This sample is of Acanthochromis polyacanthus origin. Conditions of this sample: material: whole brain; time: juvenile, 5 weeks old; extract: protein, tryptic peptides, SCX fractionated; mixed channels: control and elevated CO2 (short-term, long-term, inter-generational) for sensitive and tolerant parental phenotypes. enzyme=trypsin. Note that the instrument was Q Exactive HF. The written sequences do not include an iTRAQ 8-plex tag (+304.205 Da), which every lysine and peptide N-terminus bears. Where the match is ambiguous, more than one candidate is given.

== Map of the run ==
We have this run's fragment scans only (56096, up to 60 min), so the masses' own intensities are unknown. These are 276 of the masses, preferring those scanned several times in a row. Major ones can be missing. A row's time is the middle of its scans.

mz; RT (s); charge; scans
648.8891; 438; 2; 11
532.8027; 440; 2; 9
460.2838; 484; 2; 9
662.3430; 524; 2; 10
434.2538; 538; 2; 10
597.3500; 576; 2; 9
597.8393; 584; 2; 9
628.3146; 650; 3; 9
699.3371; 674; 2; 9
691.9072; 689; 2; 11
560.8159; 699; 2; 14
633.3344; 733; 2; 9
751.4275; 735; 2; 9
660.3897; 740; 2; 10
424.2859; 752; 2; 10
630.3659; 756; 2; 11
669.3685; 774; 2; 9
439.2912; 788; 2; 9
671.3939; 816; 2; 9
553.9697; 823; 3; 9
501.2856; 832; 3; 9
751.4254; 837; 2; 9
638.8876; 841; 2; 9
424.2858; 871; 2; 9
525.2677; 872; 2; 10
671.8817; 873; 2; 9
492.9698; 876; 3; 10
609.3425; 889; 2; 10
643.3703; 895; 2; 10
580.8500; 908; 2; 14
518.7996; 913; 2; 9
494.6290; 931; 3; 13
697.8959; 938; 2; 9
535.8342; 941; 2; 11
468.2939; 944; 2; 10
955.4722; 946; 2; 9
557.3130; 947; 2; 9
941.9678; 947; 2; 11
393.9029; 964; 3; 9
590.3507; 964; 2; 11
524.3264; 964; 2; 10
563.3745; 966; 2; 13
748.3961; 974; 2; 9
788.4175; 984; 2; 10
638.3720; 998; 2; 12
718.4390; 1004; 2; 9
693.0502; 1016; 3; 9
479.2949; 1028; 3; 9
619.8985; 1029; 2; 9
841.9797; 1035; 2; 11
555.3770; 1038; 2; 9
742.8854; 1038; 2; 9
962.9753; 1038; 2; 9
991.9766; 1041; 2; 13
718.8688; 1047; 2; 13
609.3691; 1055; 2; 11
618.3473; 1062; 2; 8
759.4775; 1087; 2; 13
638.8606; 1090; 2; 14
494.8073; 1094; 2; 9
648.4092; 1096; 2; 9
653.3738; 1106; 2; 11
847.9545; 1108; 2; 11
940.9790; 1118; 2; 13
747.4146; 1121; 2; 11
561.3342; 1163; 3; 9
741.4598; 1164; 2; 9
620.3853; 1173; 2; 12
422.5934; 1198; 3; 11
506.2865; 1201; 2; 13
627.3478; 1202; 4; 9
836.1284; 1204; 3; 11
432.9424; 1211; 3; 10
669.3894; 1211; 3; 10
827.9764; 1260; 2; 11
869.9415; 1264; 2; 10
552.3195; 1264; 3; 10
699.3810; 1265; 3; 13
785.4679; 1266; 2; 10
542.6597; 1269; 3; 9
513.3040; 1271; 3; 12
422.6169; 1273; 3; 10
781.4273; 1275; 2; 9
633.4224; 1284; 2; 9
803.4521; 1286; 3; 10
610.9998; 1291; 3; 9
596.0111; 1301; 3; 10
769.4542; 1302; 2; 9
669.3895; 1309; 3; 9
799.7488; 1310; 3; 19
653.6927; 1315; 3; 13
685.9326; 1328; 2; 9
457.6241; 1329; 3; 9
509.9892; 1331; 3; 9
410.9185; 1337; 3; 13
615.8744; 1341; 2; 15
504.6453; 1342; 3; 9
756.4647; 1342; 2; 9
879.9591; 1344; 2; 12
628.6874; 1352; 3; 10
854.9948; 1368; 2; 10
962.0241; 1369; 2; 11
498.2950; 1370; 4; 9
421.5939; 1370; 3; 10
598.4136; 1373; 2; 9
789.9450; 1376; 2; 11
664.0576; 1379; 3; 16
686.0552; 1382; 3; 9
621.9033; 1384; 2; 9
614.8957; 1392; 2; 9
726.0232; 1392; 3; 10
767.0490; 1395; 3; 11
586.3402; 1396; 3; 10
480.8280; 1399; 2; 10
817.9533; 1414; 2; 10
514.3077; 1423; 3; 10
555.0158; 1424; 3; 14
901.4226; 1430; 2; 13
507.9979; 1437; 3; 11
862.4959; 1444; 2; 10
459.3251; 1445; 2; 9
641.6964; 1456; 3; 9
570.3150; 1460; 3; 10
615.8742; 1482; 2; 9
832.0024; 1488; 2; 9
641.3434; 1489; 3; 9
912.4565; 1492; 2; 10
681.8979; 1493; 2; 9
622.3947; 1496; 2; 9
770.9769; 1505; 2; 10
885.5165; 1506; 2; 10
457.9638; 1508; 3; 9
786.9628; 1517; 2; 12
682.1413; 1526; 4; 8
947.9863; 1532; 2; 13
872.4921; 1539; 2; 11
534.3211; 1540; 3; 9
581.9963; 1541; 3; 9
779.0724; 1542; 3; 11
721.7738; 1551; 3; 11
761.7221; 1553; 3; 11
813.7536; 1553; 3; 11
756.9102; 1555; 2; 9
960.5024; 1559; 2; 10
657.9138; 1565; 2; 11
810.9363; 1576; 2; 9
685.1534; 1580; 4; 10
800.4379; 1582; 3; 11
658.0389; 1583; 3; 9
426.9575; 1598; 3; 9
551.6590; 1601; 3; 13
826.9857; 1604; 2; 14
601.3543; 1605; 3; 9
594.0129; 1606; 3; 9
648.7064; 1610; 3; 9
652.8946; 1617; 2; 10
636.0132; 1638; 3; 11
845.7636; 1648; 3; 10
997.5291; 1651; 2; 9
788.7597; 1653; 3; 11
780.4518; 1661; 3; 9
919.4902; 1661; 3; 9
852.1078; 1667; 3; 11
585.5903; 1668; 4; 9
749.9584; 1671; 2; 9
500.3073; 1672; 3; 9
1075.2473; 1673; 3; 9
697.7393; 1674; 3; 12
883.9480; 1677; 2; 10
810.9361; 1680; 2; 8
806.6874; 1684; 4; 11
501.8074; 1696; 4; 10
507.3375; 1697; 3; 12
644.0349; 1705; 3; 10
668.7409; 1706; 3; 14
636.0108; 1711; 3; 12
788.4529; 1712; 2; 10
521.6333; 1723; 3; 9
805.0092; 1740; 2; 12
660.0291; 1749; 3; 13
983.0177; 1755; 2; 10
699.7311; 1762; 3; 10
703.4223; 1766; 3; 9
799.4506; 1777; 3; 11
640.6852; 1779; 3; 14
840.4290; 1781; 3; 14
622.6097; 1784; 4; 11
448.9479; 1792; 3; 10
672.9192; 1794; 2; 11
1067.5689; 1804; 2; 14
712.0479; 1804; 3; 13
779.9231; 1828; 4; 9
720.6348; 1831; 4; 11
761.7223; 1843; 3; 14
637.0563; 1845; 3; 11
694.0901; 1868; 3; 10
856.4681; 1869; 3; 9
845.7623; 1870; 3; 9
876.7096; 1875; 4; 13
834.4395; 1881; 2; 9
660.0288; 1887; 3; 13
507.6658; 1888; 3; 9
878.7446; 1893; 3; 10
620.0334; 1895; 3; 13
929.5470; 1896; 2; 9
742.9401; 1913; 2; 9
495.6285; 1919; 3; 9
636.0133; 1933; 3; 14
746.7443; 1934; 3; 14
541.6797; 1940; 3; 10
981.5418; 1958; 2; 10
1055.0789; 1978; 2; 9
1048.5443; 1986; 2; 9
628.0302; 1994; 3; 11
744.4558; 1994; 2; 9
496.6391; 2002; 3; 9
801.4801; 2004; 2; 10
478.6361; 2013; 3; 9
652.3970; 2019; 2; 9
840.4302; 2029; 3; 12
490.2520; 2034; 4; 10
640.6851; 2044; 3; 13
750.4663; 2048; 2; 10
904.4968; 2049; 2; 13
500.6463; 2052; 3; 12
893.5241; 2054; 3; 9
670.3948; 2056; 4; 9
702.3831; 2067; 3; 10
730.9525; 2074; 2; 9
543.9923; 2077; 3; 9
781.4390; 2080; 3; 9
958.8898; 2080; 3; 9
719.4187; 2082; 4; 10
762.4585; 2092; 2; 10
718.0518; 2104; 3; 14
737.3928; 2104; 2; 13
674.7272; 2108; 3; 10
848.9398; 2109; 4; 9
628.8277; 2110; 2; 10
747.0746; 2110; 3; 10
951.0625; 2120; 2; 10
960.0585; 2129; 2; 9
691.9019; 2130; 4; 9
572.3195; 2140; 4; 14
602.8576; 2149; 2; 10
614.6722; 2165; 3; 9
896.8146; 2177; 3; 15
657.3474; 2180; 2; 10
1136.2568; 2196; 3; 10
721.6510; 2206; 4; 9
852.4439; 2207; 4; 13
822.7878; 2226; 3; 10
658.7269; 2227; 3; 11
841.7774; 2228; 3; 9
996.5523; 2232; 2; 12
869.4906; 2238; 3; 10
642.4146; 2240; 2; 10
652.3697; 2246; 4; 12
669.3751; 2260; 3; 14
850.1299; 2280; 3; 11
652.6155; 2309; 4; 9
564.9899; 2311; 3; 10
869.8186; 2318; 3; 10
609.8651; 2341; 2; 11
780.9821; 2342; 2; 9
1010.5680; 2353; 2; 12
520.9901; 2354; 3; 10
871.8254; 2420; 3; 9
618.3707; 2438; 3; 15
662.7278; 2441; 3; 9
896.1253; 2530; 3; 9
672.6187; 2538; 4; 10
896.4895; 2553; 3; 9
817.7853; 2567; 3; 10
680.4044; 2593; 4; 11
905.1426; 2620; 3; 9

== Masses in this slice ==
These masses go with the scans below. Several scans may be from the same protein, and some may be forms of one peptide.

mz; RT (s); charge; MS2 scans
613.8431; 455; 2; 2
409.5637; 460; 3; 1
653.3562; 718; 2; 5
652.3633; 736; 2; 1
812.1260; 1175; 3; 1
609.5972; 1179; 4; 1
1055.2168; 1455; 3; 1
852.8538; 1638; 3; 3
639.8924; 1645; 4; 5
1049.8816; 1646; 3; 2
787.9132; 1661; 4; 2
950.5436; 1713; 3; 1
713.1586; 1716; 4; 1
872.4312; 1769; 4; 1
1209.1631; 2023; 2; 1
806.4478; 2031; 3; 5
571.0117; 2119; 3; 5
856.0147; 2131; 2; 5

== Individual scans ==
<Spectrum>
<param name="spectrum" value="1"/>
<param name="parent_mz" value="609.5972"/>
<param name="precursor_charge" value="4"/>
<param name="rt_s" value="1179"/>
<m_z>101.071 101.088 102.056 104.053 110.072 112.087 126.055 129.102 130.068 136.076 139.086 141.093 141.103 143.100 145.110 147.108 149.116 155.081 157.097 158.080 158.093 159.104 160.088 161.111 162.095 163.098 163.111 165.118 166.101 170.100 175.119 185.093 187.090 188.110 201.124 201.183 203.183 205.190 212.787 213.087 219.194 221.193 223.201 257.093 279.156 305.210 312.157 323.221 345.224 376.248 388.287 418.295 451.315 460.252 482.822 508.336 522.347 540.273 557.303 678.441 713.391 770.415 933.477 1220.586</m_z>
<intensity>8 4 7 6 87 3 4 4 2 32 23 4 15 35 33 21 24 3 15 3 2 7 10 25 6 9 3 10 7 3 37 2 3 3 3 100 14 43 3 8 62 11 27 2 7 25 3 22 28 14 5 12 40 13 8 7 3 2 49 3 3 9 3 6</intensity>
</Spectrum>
ID: IKNHLTGEYGGVPDVAR at M+1 (prob. 0.99)
Protein: Aconitate hydratase, mitochondrial (A0A3Q1FFW7)
Explained peaks: {"immonium E": 102.06, "immonium H": 110.07, "immonium R-NH3": 112.09, "immonium Y": 136.08, "y1-NH3": 158.09, "y1": 175.12, "y5^2": 279.16, "whole tag": 305.21, "internal VPD": 312.16, "y3": 345.22, "b1": 418.30, "y4": 460.25, "b3^2": 482.82, "y5-NH3": 540.27, "y5": 557.30, "y7": 713.39, "y8": 770.42, "y9": 933.48, "y12": 1220.59}

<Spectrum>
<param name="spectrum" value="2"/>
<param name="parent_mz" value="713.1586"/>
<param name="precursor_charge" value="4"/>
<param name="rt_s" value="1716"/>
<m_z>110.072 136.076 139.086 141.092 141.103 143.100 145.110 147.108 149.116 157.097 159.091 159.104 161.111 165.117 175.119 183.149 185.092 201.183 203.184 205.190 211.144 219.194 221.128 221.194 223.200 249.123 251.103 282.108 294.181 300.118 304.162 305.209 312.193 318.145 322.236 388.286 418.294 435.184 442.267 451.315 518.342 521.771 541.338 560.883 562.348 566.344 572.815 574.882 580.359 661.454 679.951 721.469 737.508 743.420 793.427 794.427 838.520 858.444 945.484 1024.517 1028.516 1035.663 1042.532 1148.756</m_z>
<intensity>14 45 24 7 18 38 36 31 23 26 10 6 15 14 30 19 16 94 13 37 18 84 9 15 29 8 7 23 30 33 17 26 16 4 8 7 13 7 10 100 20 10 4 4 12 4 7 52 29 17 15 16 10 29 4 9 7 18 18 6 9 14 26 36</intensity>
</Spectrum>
ID: KQGLLPLTFSNPSDYEK (prob. 0.99)
Protein: Aconitate hydratase, mitochondrial (A0A3Q1FFW7)
Explained peaks: {"immonium Y": 136.08, "internal PSD-H2O": 282.11, "internal PLT-H2O": 294.18, "internal PSD": 300.12, "whole tag": 305.21, "internal PLT": 312.19, "y1": 451.32, "b4^2": 518.34, "y6^2": 521.77, "y2-H2O": 562.35, "b5^2": 574.88, "y2": 580.36, "b7^2": 679.95, "b8-H2O^2": 721.47, "b1": 737.51, "y3": 743.42, "b10-H2O^2": 838.52, "y4": 858.44, "y5": 945.48, "y6-H2O": 1024.52, "b4": 1035.66, "y6": 1042.53, "b5": 1148.76}

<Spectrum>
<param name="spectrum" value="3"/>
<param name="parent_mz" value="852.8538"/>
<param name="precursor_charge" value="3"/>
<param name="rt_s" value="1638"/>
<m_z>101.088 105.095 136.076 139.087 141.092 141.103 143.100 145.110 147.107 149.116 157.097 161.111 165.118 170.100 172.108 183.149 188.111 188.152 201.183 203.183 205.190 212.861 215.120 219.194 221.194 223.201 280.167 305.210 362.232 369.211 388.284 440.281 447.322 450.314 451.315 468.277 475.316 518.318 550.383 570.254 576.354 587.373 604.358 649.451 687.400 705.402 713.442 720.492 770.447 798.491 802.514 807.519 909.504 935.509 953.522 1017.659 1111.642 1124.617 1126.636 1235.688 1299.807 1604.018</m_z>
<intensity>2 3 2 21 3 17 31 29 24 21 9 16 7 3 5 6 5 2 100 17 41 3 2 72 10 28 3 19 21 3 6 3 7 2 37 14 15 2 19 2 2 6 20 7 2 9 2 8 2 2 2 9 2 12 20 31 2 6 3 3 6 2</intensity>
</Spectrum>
ID: GLETFTPGKPLSAVVK (prob. 0.99)
Protein: Aconitate hydratase, mitochondrial (A0A3Q1FFW7)
Explained peaks: {"whole tag": 305.21, "b1": 362.23, "internal PLSA": 369.21, "a2": 447.32, "y1": 451.32, "internal PLSAV": 468.28, "b2": 475.32, "y2": 550.38, "b3": 604.36, "y3": 649.45, "b4-H2O": 687.40, "b4": 705.40, "y4": 720.49, "b9^2": 770.45, "y10^2": 802.51, "y5": 807.52, "b6-H2O": 935.51, "b6": 953.52, "y7": 1017.66, "y10": 1604.02}

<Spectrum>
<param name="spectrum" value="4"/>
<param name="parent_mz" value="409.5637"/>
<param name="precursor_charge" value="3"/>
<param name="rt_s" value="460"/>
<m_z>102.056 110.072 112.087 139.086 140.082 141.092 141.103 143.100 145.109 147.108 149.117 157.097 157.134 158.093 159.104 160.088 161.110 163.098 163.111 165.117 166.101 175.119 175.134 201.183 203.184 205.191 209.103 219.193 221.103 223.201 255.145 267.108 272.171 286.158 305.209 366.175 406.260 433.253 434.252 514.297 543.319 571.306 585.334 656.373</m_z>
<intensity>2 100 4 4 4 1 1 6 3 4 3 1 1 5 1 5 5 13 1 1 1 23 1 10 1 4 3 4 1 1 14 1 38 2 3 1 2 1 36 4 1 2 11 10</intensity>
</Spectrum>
ID: EHAALEPR (prob. 0.99)
Protein: Aconitate hydratase, mitochondrial (A0A3Q1FFW7)
Explained peaks: {"immonium E": 102.06, "immonium H": 110.07, "immonium R-NH3": 112.09, "y1-NH3": 158.09, "y1": 175.12, "internal HA": 209.10, "y2-NH3": 255.15, "y2": 272.17, "b2^2": 286.16, "whole tag": 305.21, "a1": 406.26, "b1": 434.25, "y4": 514.30, "a2": 543.32, "b2": 571.31, "y5": 585.33, "y6": 656.37}

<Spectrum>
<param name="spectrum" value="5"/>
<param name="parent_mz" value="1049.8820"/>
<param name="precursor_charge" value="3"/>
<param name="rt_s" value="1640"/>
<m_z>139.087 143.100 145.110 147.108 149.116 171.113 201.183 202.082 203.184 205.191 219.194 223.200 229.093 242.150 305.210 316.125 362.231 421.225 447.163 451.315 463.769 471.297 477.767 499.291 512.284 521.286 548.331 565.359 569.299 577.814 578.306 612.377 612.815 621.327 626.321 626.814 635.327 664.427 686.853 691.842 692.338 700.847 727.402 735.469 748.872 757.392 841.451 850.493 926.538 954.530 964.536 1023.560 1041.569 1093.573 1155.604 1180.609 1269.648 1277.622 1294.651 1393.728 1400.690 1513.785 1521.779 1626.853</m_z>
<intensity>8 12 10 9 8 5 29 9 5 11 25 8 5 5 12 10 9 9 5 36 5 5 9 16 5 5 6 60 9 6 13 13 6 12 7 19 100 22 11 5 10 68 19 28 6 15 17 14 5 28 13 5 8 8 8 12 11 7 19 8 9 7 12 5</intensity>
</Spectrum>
ID: GHLDNISNNMLIGAVNSENDAVNK (prob. 0.99)
Protein: Aconitate hydratase, mitochondrial (A0A3Q1FFW7)
Explained peaks: {"internal IG": 171.11, "internal SN": 202.08, "internal NN": 229.09, "internal IGA": 242.15, "whole tag": 305.21, "internal SNN": 316.13, "b1": 362.23, "b5^2": 421.23, "internal SNNM": 447.16, "y1": 451.32, "a2": 471.30, "b6^2": 477.77, "b2": 499.29, "b7-H2O^2": 512.28, "b7^2": 521.29, "y2-NH3": 548.33, "y2": 565.36, "b8-H2O^2": 569.30, "b8^2": 578.31, "b3": 612.38, "b9-H2O^2": 626.32, "b9-NH3^2": 626.81, "b9^2": 635.33, "y3": 664.43, "b10-H2O^2": 691.84, "b10-NH3^2": 692.34, "b10^2": 700.85, "b4": 727.40, "y4": 735.47, "b11-NH3^2": 748.87, "b11^2": 757.39, "b5": 841.45, "y5": 850.49, "a6": 926.54, "b6": 954.53, "y6": 964.54, "b7-H2O": 1023.56, "b7": 1041.57, "y7": 1093.57, "b8": 1155.60, "y8": 1180.61, "b9": 1269.65, "y9-NH3": 1277.62, "y9": 1294.65, "y10": 1393.73, "b10": 1400.69, "b11": 1513.79, "y12": 1521.78, "b12": 1626.85}

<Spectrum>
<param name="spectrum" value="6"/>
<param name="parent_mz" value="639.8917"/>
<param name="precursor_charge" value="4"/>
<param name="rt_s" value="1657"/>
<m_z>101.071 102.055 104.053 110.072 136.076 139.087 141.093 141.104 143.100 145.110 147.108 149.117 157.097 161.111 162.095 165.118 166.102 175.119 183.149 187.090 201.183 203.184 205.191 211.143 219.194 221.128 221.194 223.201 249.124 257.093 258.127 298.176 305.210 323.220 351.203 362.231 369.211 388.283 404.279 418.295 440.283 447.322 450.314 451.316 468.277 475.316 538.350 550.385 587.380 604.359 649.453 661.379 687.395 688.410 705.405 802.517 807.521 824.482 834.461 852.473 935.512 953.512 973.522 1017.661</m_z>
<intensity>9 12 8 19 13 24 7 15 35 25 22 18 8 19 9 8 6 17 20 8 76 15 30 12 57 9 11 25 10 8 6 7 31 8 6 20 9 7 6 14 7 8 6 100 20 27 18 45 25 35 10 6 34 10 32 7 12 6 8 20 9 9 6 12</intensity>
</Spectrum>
The same neutral mass as scan 3, in a different charge state and at about the same time. The peaks in common include that scan's b4, b6, y1, y2, y3, y5, y7 and y10^2.
ID: GLETFTPGKPLSAVVK (prob. 0.99)
Protein: Aconitate hydratase, mitochondrial (A0A3Q1FFW7)
Explained peaks: {"immonium E": 102.06, "internal PLS": 298.18, "whole tag": 305.21, "b1": 362.23, "internal PLSA": 369.21, "a2": 447.32, "y1": 451.32, "internal PLSAV": 468.28, "b2": 475.32, "y2": 550.39, "internal PGK": 587.38, "b3": 604.36, "y3": 649.45, "b4-H2O": 687.40, "b4": 705.41, "y10^2": 802.52, "y5": 807.52, "a5": 824.48, "b5-H2O": 834.46, "b5": 852.47, "b6-H2O": 935.51, "b6": 953.51, "y7": 1017.66}

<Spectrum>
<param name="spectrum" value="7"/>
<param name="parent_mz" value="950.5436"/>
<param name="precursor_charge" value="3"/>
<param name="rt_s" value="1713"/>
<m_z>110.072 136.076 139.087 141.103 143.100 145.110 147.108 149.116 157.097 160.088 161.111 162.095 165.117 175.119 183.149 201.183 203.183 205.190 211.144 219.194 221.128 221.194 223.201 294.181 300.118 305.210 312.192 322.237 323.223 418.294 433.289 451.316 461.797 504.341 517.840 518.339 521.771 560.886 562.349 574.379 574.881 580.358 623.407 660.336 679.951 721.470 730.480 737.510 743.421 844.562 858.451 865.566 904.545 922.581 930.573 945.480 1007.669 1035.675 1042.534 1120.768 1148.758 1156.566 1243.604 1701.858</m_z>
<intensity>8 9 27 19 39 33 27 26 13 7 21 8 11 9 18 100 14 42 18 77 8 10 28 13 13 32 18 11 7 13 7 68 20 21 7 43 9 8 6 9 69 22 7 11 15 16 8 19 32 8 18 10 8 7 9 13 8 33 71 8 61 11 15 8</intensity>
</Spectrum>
The same neutral mass as scan 2, at another charge and at about the same time. Shared peaks include that scan's b7^2, y1, y2, y3, y4, y5, y6 and y6^2.
ID: KQGLLPLTFSNPSDYEK (prob. 0.99)
Protein: Aconitate hydratase, mitochondrial (A0A3Q1FFW7)
Explained peaks: {"immonium Y": 136.08, "internal LP-CO": 183.15, "internal LP": 211.14, "internal PLT-H2O": 294.18, "internal PSD": 300.12, "whole tag": 305.21, "internal PLT": 312.19, "b2^2": 433.29, "y1": 451.32, "b3^2": 461.80, "b4^2": 518.34, "y6^2": 521.77, "y2-H2O": 562.35, "b5^2": 574.88, "y2": 580.36, "b6^2": 623.41, "internal PLTFSN": 660.34, "b7^2": 679.95, "b8-H2O^2": 721.47, "b8^2": 730.48, "b1": 737.51, "y3": 743.42, "y4": 858.45, "b2": 865.57, "b11^2": 904.55, "b3": 922.58, "y5": 945.48, "b4": 1035.68, "y6": 1042.53, "a5": 1120.77, "b5": 1148.76, "y7": 1156.57, "y8": 1243.60, "y12": 1701.86}

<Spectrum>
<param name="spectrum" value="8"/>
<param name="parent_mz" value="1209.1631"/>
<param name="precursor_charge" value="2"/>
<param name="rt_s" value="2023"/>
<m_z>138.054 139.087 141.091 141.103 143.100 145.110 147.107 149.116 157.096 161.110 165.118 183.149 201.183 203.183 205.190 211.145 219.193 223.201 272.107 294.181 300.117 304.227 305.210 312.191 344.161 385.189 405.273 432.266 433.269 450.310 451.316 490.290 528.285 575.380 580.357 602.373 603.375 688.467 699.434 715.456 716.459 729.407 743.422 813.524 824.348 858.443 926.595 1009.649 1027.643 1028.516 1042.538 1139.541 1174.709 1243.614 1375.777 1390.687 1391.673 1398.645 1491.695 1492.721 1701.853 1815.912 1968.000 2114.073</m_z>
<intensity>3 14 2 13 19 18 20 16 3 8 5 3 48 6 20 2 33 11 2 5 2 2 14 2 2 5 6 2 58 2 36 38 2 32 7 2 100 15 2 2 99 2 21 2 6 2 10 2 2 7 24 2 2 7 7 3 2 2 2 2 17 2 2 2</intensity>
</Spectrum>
Compared with scan 2, the neutral mass is about 432.29 Da lighter. The peaks in common include scan 2's y1, y2, y3, y4 and y6. Shifted by that mass: that scan's b4 to 603.38 (b3 here), b5 to 716.46 (b4 here).
ID: QGLLPLTFSNPSDYEK (prob. 0.99)
Protein: Aconitate hydratase, mitochondrial (A0A3Q1FFW7)
Explained peaks: {"internal LP-CO": 183.15, "internal LP": 211.15, "internal PLT-H2O": 294.18, "internal PSD": 300.12, "whole tag": 305.21, "internal PLT": 312.19, "a1": 405.27, "b1": 433.27, "y1": 451.32, "b2": 490.29, "a3": 575.38, "y2": 580.36, "b3": 603.38, "a4": 688.47, "b4-NH3": 699.43, "b4": 716.46, "y3": 743.42, "y4": 858.44, "b6": 926.60, "b7": 1027.64, "y6": 1042.54, "y7-NH3": 1139.54, "b8": 1174.71, "y8": 1243.61, "b10": 1375.78, "y9": 1390.69, "y12": 1701.85, "y15-NH3": 1968.00}

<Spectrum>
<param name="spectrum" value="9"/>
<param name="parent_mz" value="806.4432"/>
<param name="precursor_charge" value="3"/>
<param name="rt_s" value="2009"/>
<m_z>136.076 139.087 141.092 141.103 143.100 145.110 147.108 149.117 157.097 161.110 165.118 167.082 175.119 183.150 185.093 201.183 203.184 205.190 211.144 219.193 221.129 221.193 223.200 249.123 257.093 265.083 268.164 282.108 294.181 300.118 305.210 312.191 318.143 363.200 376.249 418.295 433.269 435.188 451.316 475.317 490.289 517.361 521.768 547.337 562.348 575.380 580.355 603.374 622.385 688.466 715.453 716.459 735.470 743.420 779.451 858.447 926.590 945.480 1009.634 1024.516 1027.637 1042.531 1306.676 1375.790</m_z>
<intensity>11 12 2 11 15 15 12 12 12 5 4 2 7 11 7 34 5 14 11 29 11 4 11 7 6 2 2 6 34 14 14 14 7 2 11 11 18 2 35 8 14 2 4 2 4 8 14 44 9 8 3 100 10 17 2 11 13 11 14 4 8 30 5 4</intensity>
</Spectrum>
The same neutral mass as scan 8, at another charge and at about the same time. Shared peaks include that scan's b6, b7, b10, y1, y2, y3, y4 and y6.
ID: QGLLPLTFSNPSDYEK (prob. 0.99)
Protein: Aconitate hydratase, mitochondrial (A0A3Q1FFW7)
Explained peaks: {"immonium Y": 136.08, "internal PS-CO": 157.10, "internal PS-H2O": 167.08, "internal LP-CO": 183.15, "internal PS": 185.09, "internal LP": 211.14, "internal TF-CO": 221.13, "internal TF": 249.12, "internal PSD-H2O": 282.11, "internal PLT-H2O": 294.18, "internal PSD": 300.12, "whole tag": 305.21, "internal PLT": 312.19, "b1": 433.27, "y1": 451.32, "b2": 490.29, "y6^2": 521.77, "y2-H2O": 562.35, "a3": 575.38, "y2": 580.36, "b3": 603.37, "a4": 688.47, "b4": 716.46, "y3": 743.42, "y4": 858.45, "b6": 926.59, "y5": 945.48, "b7-H2O": 1009.63, "y6-H2O": 1024.52, "b7": 1027.64, "y6": 1042.53, "b10": 1375.79}

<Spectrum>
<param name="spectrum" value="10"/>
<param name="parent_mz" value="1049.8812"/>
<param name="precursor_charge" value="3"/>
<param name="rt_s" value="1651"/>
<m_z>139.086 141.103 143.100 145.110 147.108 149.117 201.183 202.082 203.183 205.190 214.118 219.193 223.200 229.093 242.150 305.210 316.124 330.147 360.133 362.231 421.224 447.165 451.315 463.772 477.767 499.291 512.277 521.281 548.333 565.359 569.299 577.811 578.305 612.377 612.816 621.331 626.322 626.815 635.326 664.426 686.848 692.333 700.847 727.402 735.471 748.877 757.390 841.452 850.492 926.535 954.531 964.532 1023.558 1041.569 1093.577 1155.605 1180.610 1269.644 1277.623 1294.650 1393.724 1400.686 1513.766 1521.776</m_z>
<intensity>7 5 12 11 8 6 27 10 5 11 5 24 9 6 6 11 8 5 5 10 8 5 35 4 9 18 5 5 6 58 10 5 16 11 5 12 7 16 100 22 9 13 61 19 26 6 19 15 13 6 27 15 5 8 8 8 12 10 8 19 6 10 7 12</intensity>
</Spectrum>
Same precursor as scan 5 and at about the same time. The peaks in common include scan 5's y4, y5, y6, y7, y8, y9, y10 and y12.
ID: GHLDNISNNMLIGAVNSENDAVNK (prob. 0.99)
Protein: Aconitate hydratase, mitochondrial (A0A3Q1FFW7)
Explained peaks: {"internal SN": 202.08, "internal VN": 214.12, "internal NN": 229.09, "internal IGA": 242.15, "whole tag": 305.21, "internal SNN": 316.12, "internal NNM": 360.13, "b1": 362.23, "b5^2": 421.22, "internal SNNM": 447.17, "y1": 451.32, "b6^2": 477.77, "b2": 499.29, "b7-H2O^2": 512.28, "b7^2": 521.28, "y2-NH3": 548.33, "y2": 565.36, "b8-H2O^2": 569.30, "b8^2": 578.31, "b3": 612.38, "b9-H2O^2": 626.32, "b9-NH3^2": 626.82, "b9^2": 635.33, "y3": 664.43, "b10-NH3^2": 692.33, "b10^2": 700.85, "b4": 727.40, "y4": 735.47, "b11-NH3^2": 748.88, "b11^2": 757.39, "b5": 841.45, "y5": 850.49, "a6": 926.54, "b6": 954.53, "y6": 964.53, "b7-H2O": 1023.56, "b7": 1041.57, "y7": 1093.58, "b8": 1155.61, "y8": 1180.61, "b9": 1269.64, "y9-NH3": 1277.62, "y9": 1294.65, "y10": 1393.72, "b10": 1400.69, "b11": 1513.77, "y12": 1521.78}

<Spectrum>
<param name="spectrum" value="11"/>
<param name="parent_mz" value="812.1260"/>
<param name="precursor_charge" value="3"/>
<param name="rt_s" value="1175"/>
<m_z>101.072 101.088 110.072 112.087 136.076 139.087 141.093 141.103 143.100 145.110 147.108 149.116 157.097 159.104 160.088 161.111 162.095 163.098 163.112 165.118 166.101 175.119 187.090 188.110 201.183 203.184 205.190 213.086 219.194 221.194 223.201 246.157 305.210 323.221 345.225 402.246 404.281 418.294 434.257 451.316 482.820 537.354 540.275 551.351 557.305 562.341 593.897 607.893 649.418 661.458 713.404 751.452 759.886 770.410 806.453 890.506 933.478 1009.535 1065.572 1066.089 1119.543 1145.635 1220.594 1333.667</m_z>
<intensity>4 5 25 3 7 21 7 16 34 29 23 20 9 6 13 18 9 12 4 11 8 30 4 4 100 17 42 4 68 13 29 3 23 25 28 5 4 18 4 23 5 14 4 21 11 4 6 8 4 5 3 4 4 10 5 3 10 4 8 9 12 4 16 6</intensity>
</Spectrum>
ID: IKNHLTGEYGGVPDVAR (prob. 0.99)
Protein: Aconitate hydratase, mitochondrial (A0A3Q1FFW7)
Explained peaks: {"immonium H": 110.07, "immonium R-NH3": 112.09, "immonium Y": 136.08, "y1": 175.12, "y2": 246.16, "y3": 345.23, "b1": 418.29, "b3^2": 482.82, "y5-NH3": 540.28, "b4^2": 551.35, "y5": 557.31, "b5^2": 607.89, "b6-H2O^2": 649.42, "y7": 713.40, "b8^2": 751.45, "y8": 770.41, "parent-NH3^3": 806.45, "y9": 933.48, "y11": 1119.54, "y12": 1220.59, "y13": 1333.67}

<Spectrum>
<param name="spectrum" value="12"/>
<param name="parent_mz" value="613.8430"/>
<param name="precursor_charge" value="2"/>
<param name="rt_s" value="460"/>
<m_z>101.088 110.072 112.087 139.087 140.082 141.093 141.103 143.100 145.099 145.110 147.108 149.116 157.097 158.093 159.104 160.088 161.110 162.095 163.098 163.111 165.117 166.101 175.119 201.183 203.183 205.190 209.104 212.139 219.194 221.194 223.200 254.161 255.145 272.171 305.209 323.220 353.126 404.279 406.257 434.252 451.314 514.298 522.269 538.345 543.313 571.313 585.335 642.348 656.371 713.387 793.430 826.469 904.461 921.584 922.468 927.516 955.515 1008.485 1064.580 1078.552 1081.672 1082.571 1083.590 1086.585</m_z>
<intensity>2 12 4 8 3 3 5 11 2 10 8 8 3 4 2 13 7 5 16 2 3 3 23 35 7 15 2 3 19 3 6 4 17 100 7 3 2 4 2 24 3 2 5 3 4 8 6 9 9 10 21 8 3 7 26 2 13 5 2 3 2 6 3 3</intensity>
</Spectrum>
The same neutral mass as scan 4, at another charge and at about the same time. Shared peaks include scan 4's b1, b2, y1, y2, y4, y5 and y6.
ID: EHAALEPR (prob. 0.99)
Protein: Aconitate hydratase, mitochondrial (A0A3Q1FFW7)
Explained peaks: {"immonium H": 110.07, "immonium R-NH3": 112.09, "y1-NH3": 158.09, "y1": 175.12, "internal HA": 209.10, "y2-H2O": 254.16, "y2-NH3": 255.15, "y2": 272.17, "whole tag": 305.21, "a1": 406.26, "b1": 434.25, "y4": 514.30, "a2": 543.31, "b2": 571.31, "y5": 585.34, "b3": 642.35, "y6": 656.37, "b4": 713.39, "y7": 793.43, "b5": 826.47, "a6": 927.52, "b6": 955.52}

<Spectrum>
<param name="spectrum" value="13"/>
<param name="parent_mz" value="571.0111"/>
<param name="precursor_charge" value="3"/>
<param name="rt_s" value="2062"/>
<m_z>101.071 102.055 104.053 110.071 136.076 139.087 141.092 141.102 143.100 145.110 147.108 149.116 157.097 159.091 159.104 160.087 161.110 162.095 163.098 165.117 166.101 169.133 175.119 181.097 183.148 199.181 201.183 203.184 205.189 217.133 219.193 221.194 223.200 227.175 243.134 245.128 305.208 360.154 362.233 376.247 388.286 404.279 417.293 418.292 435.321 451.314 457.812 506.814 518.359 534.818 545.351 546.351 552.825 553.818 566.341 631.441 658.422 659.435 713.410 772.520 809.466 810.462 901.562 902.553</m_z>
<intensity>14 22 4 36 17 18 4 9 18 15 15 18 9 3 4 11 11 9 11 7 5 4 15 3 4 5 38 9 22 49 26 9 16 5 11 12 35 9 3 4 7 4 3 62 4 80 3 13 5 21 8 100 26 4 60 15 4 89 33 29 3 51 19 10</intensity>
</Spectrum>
ID: LQLLEPFDK (prob. 0.99)
Protein: Aconitate hydratase, mitochondrial (A0A3Q1FFW7)
Explained peaks: {"immonium Q": 101.07, "immonium E": 102.06, "internal LL-CO": 199.18, "internal PF-CO": 217.13, "internal LL": 227.18, "internal LE": 243.13, "internal PF": 245.13, "whole tag": 305.21, "internal PFD": 360.15, "b1": 418.29, "y1": 451.31, "a2": 518.36, "b2": 546.35, "y2": 566.34, "a3": 631.44, "b3": 659.44, "y3": 713.41, "b4": 772.52, "y4": 810.46, "b5": 901.56}

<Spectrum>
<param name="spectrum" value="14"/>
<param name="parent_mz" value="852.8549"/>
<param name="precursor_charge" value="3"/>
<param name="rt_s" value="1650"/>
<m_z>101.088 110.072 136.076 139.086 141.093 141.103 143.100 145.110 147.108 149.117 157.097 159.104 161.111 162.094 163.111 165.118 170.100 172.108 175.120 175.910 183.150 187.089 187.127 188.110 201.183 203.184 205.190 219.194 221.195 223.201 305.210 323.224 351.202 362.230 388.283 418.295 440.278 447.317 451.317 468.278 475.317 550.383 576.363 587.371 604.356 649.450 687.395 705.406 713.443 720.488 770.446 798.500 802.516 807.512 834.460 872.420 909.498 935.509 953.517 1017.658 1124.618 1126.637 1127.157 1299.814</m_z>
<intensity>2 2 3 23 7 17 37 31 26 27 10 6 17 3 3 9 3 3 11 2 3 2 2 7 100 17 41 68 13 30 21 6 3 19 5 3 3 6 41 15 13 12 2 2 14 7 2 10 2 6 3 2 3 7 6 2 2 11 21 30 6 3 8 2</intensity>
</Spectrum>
Same precursor as scan 3 and at about the same time. The peaks in common include scan 3's b9^2, y1, y2, y3, y4, y5, y7 and y10^2.
ID: GLETFTPGKPLSAVVK (prob. 0.99)
Protein: Aconitate hydratase, mitochondrial (A0A3Q1FFW7)
Explained peaks: {"whole tag": 305.21, "b1": 362.23, "a2": 447.32, "y1": 451.32, "internal PLSAV": 468.28, "b2": 475.32, "y2": 550.38, "a3": 576.36, "b3": 604.36, "y3": 649.45, "b4-H2O": 687.40, "b4": 705.41, "y4": 720.49, "b9^2": 770.45, "y10^2": 802.52, "y5": 807.51, "b5-H2O": 834.46, "b6-H2O": 935.51, "b6": 953.52, "y7": 1017.66}

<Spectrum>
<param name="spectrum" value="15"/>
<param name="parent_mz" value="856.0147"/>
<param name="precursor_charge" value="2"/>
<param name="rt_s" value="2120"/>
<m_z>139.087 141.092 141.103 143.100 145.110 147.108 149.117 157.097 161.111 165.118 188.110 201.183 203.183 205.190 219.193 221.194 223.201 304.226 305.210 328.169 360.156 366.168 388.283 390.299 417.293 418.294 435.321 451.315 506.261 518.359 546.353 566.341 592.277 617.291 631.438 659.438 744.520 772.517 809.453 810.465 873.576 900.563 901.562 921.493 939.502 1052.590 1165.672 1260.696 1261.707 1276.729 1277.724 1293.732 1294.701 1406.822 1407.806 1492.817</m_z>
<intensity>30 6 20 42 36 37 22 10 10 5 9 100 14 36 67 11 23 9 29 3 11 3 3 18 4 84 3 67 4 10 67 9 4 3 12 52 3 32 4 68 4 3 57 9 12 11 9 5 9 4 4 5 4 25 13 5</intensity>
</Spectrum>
Same neutral mass as scan 13, at another charge. Recurring here: that scan's b1, b2, b3, b4, b5, y1, y2 and y4.
ID: LQLLEPFDK (prob. 0.99)
Protein: Aconitate hydratase, mitochondrial (A0A3Q1FFW7)
Explained peaks: {"whole tag": 305.21, "internal PFD": 360.16, "a1": 390.30, "b1": 418.29, "y1": 451.32, "a2": 518.36, "b2": 546.35, "y2": 566.34, "a3": 631.44, "b3": 659.44, "a4": 744.52, "b4": 772.52, "y4": 810.47, "b5": 901.56, "y5-H2O": 921.49, "y5": 939.50, "y6": 1052.59, "y7": 1165.67, "b8": 1260.70, "y8": 1293.73}

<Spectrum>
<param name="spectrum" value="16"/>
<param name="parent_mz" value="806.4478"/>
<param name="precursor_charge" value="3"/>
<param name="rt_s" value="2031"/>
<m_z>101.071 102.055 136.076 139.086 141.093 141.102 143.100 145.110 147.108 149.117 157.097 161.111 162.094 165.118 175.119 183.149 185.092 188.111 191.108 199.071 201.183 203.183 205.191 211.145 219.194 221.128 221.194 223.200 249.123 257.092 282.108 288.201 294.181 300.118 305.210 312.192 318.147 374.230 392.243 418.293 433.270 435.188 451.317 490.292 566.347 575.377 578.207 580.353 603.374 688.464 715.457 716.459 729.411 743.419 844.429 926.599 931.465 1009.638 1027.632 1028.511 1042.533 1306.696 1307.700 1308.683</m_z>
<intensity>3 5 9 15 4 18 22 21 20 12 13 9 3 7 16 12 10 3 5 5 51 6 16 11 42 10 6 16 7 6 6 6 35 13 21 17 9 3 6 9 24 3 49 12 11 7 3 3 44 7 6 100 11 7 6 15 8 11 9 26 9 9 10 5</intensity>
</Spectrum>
Same neutral mass as scan 8, in a different charge state and at about the same time. Shared peaks include that scan's b3, b4, b6, b7, y1, y2, y3 and y6.
ID: QGLLPLTFSNPSDYEK (prob. 0.90)
Protein: Aconitate hydratase, mitochondrial (A0A3Q1FFW7)
Explained peaks: {"immonium Q": 101.07, "immonium E": 102.06, "immonium Y": 136.08, "internal PSD-H2O": 282.11, "internal PLT-H2O": 294.18, "internal PSD": 300.12, "whole tag": 305.21, "internal PLT": 312.19, "b1": 433.27, "y1": 451.32, "b2": 490.29, "a3": 575.38, "y2": 580.35, "b3": 603.37, "a4": 688.46, "b4": 716.46, "y3": 743.42, "b6": 926.60, "b7-H2O": 1009.64, "b7": 1027.63, "y6": 1042.53}

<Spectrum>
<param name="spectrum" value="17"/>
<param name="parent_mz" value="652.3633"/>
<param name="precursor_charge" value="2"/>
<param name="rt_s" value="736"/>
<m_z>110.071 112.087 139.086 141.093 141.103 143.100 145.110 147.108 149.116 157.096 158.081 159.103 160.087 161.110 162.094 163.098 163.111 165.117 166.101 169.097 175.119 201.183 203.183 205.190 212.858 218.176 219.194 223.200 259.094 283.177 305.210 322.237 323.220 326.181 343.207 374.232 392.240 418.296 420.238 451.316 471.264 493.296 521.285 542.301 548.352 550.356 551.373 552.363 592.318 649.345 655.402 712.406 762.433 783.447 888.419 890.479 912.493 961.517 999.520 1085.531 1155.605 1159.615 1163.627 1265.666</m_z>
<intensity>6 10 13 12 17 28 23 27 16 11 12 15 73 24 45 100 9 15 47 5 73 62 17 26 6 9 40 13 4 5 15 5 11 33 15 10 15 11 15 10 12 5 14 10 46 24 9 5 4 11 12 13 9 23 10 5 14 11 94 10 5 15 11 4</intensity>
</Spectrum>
ID: SEAGIAGAPAR (prob. 0.99)
Protein: Adaptor related protein complex 3 subunit sigma 1 (A0A3Q1ED30)
Explained peaks: {"immonium R-NH3": 112.09, "y1": 175.12, "whole tag": 305.21, "y3-NH3": 326.18, "y3": 343.21, "b1": 392.24, "y5": 471.26, "a2": 493.30, "b2": 521.29, "y6": 542.30, "b3": 592.32, "b4": 649.35, "y8": 712.41, "b5": 762.43, "y9": 783.45, "b7": 890.48, "y10": 912.49, "b8": 961.52}

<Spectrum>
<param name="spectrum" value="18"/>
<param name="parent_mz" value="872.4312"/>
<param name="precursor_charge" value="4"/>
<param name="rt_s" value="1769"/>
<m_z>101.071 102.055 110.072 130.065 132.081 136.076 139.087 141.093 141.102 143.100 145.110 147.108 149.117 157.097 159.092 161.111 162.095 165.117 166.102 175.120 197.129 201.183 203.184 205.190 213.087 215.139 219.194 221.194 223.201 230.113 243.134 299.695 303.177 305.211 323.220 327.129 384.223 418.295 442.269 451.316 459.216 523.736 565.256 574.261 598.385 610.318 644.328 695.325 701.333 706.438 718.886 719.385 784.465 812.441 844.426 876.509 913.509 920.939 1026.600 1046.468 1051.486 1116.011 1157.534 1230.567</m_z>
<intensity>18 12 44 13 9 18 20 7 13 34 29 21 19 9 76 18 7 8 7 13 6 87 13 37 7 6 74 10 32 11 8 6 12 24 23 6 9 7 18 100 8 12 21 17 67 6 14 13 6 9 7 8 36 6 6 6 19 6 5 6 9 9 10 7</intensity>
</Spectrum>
ID: HSDGSEETLELNHSFNETQIEWFK at M+1 (prob. 0.98)
Protein: Aconitate hydratase, mitochondrial (A0A3Q1FFW7)
Explained peaks: {"immonium Q": 101.07, "immonium E": 102.06, "immonium H": 110.07, "immonium W": 159.09, "internal TL-H2O": 197.13, "internal TL": 215.14, "internal TQ": 230.11, "internal LE": 243.13, "y2^2": 299.70, "whole tag": 305.21, "y3-NH3^2": 384.22, "b1": 442.27, "y1": 451.32, "b6^2": 459.22, "b7^2": 523.74, "b8-H2O^2": 565.26, "b8^2": 574.26, "y2": 598.39, "b3": 644.33, "b10^2": 695.33, "b16^3": 701.33, "y3": 784.47, "y4": 913.51, "b14^2": 920.94, "y5": 1026.60, "b7": 1046.47, "b16^2": 1051.49, "b17^2": 1116.01, "b18-H2O^2": 1157.53, "b19^2": 1230.57}

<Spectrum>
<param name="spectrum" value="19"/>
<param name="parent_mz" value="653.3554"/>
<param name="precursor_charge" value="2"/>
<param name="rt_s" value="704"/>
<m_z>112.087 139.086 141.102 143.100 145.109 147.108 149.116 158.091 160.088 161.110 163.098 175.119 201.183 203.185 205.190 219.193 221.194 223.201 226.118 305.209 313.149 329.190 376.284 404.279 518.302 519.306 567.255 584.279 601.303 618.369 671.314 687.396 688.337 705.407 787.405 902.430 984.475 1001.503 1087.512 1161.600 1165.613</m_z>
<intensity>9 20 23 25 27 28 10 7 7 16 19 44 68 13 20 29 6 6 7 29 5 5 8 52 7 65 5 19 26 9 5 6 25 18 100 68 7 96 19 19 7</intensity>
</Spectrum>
ID: VDVSPQSNR (prob. 0.99)
Protein: Aconitate hydratase, mitochondrial (A0A3Q1FFW7)
Explained peaks: {"immonium R-NH3": 112.09, "y1-NH3": 158.09, "y1": 175.12, "internal PQ": 226.12, "whole tag": 305.21, "internal SPQ": 313.15, "a1": 376.28, "b1": 404.28, "b2": 519.31, "y5-NH3": 584.28, "y5": 601.30, "b3": 618.37, "y6-NH3": 671.31, "b4-H2O": 687.40, "y6": 688.34, "b4": 705.41, "y7": 787.41, "y8": 902.43}

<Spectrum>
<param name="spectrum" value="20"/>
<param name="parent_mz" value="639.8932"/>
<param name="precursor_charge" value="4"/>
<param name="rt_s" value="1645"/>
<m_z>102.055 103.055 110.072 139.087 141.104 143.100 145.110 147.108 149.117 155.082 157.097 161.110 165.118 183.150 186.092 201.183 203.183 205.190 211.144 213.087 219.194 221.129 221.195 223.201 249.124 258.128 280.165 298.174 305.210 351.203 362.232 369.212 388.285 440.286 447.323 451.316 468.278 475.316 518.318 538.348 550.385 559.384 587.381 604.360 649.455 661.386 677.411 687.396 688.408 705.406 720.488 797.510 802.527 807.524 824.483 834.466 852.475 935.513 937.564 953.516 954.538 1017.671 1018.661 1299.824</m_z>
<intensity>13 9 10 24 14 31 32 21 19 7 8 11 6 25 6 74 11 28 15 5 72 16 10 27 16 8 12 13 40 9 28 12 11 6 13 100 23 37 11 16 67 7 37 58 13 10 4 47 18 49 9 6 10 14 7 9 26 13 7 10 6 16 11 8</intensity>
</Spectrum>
The same neutral mass as scan 14, at another charge and at about the same time. Shared peaks include scan 14's b6, y1, y2, y3, y4, y5, y7 and y10^2.
ID: GLETFTPGKPLSAVVK (prob. 0.99)
Protein: Aconitate hydratase, mitochondrial (A0A3Q1FFW7)
Explained peaks: {"immonium E": 102.06, "internal PLS-H2O": 280.17, "internal PLS": 298.17, "whole tag": 305.21, "b1": 362.23, "internal PLSA": 369.21, "a2": 447.32, "y1": 451.32, "internal PLSAV": 468.28, "b2": 475.32, "y2": 550.39, "internal PGK": 587.38, "b3": 604.36, "y3": 649.46, "a4": 677.41, "b4-H2O": 687.40, "b4": 705.41, "y4": 720.49, "y10^2": 802.53, "y5": 807.52, "a5": 824.48, "b5-H2O": 834.47, "b5": 852.48, "b6-H2O": 935.51, "b6": 953.52, "b13^2": 954.54, "y7": 1017.67}

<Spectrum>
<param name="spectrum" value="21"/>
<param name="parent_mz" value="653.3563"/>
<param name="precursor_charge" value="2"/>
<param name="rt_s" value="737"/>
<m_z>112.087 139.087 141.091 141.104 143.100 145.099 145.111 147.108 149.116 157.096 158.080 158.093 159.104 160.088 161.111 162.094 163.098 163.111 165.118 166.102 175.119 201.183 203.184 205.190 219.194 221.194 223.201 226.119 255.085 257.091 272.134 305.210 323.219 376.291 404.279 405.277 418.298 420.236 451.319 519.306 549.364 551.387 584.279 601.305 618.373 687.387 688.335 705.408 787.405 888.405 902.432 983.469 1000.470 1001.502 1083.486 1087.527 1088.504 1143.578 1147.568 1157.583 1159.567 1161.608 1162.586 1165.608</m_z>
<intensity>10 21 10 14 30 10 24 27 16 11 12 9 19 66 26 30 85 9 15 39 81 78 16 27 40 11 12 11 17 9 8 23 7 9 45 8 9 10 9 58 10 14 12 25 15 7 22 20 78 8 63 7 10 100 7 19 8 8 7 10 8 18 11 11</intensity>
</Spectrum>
The same precursor as scan 19. Recurring here: scan 19's b2, b3, b4, y1, y5, y6, y7 and y8.
ID: VDVSPQSNR (prob. 0.99)
Protein: Aconitate hydratase, mitochondrial (A0A3Q1FFW7)
Explained peaks: {"immonium R-NH3": 112.09, "y1-NH3": 158.09, "y1": 175.12, "y2-NH3": 272.13, "whole tag": 305.21, "b1": 404.28, "b2": 519.31, "y5-NH3": 584.28, "y5": 601.31, "b3": 618.37, "y6": 688.34, "b4": 705.41, "y7": 787.41, "y8": 902.43}

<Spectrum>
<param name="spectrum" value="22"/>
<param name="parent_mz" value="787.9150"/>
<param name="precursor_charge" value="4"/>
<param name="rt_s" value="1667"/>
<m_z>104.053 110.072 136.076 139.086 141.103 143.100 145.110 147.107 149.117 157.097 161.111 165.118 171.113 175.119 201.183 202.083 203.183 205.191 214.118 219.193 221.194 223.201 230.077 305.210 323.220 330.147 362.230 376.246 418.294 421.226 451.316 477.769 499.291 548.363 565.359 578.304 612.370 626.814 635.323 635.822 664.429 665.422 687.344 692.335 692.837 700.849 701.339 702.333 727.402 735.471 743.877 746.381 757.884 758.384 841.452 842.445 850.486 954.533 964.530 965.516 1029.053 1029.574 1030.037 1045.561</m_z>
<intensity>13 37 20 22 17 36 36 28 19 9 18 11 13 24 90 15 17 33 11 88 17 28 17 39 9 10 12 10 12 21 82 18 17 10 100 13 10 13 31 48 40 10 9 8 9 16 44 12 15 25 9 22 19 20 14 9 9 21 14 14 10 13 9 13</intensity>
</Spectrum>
ID: GHLDNISNNMLIGAVNSENDAVNK at M+1 (prob. 0.85); GHLDNISNN[Deamidated]MLIGAVNSENDAVNK (prob. 0.05)
A deamidated peptide is hard to tell from a heavier isotope of the unmodified one.
Protein: Aconitate hydratase, mitochondrial (A0A3Q1FFW7)
Explained peaks, assuming the first: {"immonium M": 104.05, "immonium H": 110.07, "whole tag": 305.21, "b1": 362.23, "b5^2": 421.23, "y1": 451.32, "b6^2": 477.77, "b2": 499.29, "y2": 565.36, "b8^2": 578.30, "b3": 612.37, "b9-NH3^2": 626.81, "b9^2": 635.32, "b9^2 M+1": 635.82, "y3": 664.43, "b10-NH3^2": 692.34, "b10-NH3^2 M+1": 692.84, "b10^2": 700.85, "b4": 727.40, "y4": 735.47, "b5": 841.45, "b13^2": 842.45, "y5": 850.49, "b6": 954.53, "y6": 964.53}

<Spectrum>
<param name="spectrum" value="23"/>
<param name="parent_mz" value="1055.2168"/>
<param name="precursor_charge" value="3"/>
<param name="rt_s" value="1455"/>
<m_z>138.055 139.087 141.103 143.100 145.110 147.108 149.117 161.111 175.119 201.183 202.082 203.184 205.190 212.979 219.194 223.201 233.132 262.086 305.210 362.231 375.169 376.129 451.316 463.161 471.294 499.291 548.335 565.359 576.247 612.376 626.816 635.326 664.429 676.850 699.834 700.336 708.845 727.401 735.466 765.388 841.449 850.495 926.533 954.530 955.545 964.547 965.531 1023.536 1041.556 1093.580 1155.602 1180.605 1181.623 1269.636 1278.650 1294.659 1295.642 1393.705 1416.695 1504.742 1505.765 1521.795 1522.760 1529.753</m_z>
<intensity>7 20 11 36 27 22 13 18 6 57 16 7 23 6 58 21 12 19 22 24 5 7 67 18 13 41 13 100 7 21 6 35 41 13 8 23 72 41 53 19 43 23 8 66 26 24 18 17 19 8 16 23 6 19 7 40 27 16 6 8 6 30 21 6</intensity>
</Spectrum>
Against scan 5, the neutral mass is about 16.00 Da heavier. The peaks in common include scan 5's y4, y5, y6, y7, y8, y9, y10 and y12. Moved by the same mass, divided by the ion's charge: scan 5's b10 to 1416.70, b10^2 to 708.85, b11^2 to 765.39.
ID: GHLDNISNNM[Oxidation]LIGAVNSENDAVNK (prob. 0.99)
Protein: Aconitate hydratase, mitochondrial (A0A3Q1FFW7)
Explained peaks: {"internal SN": 202.08, "internal NM[Oxidation]": 262.09, "whole tag": 305.21, "b1": 362.23, "internal NM[Oxidation]L": 375.17, "internal NNM[Oxidation]": 376.13, "y1": 451.32, "internal SNNM[Oxidation]": 463.16, "a2": 471.29, "b2": 499.29, "y2-NH3": 548.34, "y2": 565.36, "b3": 612.38, "b9-NH3^2": 626.82, "b9^2": 635.33, "y3": 664.43, "b10-H2O^2": 699.83, "b10-NH3^2": 700.34, "b10^2": 708.85, "b4": 727.40, "y4": 735.47, "b11^2": 765.39, "b5": 841.45, "y5": 850.50, "a6": 926.53, "b6": 954.53, "y6": 964.55, "b7-H2O": 1023.54, "b7": 1041.56, "y7": 1093.58, "b8": 1155.60, "y8": 1180.61, "b9": 1269.64, "y9": 1294.66, "y10": 1393.71, "b10": 1416.70, "y12-NH3": 1504.74, "y12": 1521.80, "b11": 1529.75}

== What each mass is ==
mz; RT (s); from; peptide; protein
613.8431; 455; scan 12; EHAALEPR; Aconitate hydratase, mitochondrial (A0A3Q1FFW7)
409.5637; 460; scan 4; EHAALEPR; Aconitate hydratase, mitochondrial (A0A3Q1FFW7)
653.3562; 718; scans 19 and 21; VDVSPQSNR; Aconitate hydratase, mitochondrial (A0A3Q1FFW7)
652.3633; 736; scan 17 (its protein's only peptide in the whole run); SEAGIAGAPAR; Adaptor related protein complex 3 subunit sigma 1 (A0A3Q1ED30) (rests on one peptide)
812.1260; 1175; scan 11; IKNHLTGEYGGVPDVAR; Aconitate hydratase, mitochondrial (A0A3Q1FFW7)
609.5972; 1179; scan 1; IKNHLTGEYGGVPDVAR at M+1; Aconitate hydratase, mitochondrial (A0A3Q1FFW7)
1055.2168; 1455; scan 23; GHLDNISNNM[Oxidation]LIGAVNSENDAVNK; Aconitate hydratase, mitochondrial (A0A3Q1FFW7)
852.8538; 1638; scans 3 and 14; GLETFTPGKPLSAVVK; Aconitate hydratase, mitochondrial (A0A3Q1FFW7)
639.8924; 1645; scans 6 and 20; GLETFTPGKPLSAVVK; Aconitate hydratase, mitochondrial (A0A3Q1FFW7)
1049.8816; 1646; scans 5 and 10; GHLDNISNNMLIGAVNSENDAVNK; Aconitate hydratase, mitochondrial (A0A3Q1FFW7)
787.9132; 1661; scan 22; GHLDNISNNMLIGAVNSENDAVNK at M+1; Aconitate hydratase, mitochondrial (A0A3Q1FFW7)
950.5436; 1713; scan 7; KQGLLPLTFSNPSDYEK; Aconitate hydratase, mitochondrial (A0A3Q1FFW7)
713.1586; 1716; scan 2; KQGLLPLTFSNPSDYEK; Aconitate hydratase, mitochondrial (A0A3Q1FFW7)
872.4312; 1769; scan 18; HSDGSEETLELNHSFNETQIEWFK at M+1; Aconitate hydratase, mitochondrial (A0A3Q1FFW7)
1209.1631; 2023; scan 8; QGLLPLTFSNPSDYEK; Aconitate hydratase, mitochondrial (A0A3Q1FFW7)
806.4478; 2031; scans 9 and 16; QGLLPLTFSNPSDYEK; Aconitate hydratase, mitochondrial (A0A3Q1FFW7)
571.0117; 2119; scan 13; LQLLEPFDK; Aconitate hydratase, mitochondrial (A0A3Q1FFW7)
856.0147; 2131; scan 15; LQLLEPFDK; Aconitate hydratase, mitochondrial (A0A3Q1FFW7)

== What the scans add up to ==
- Scans 1, 2, 3, 4, 5, 6, 7, 8, 9, 10, 11, 12, 13, 14, 15, 16, 18, 19, 20, 21, 22 and 23: 9 peptides of Aconitate hydratase, mitochondrial (A0A3Q1FFW7). These scans cover residues 558-575, 610-650, 674-681, 703-719 and 730-769 of its 782 residues.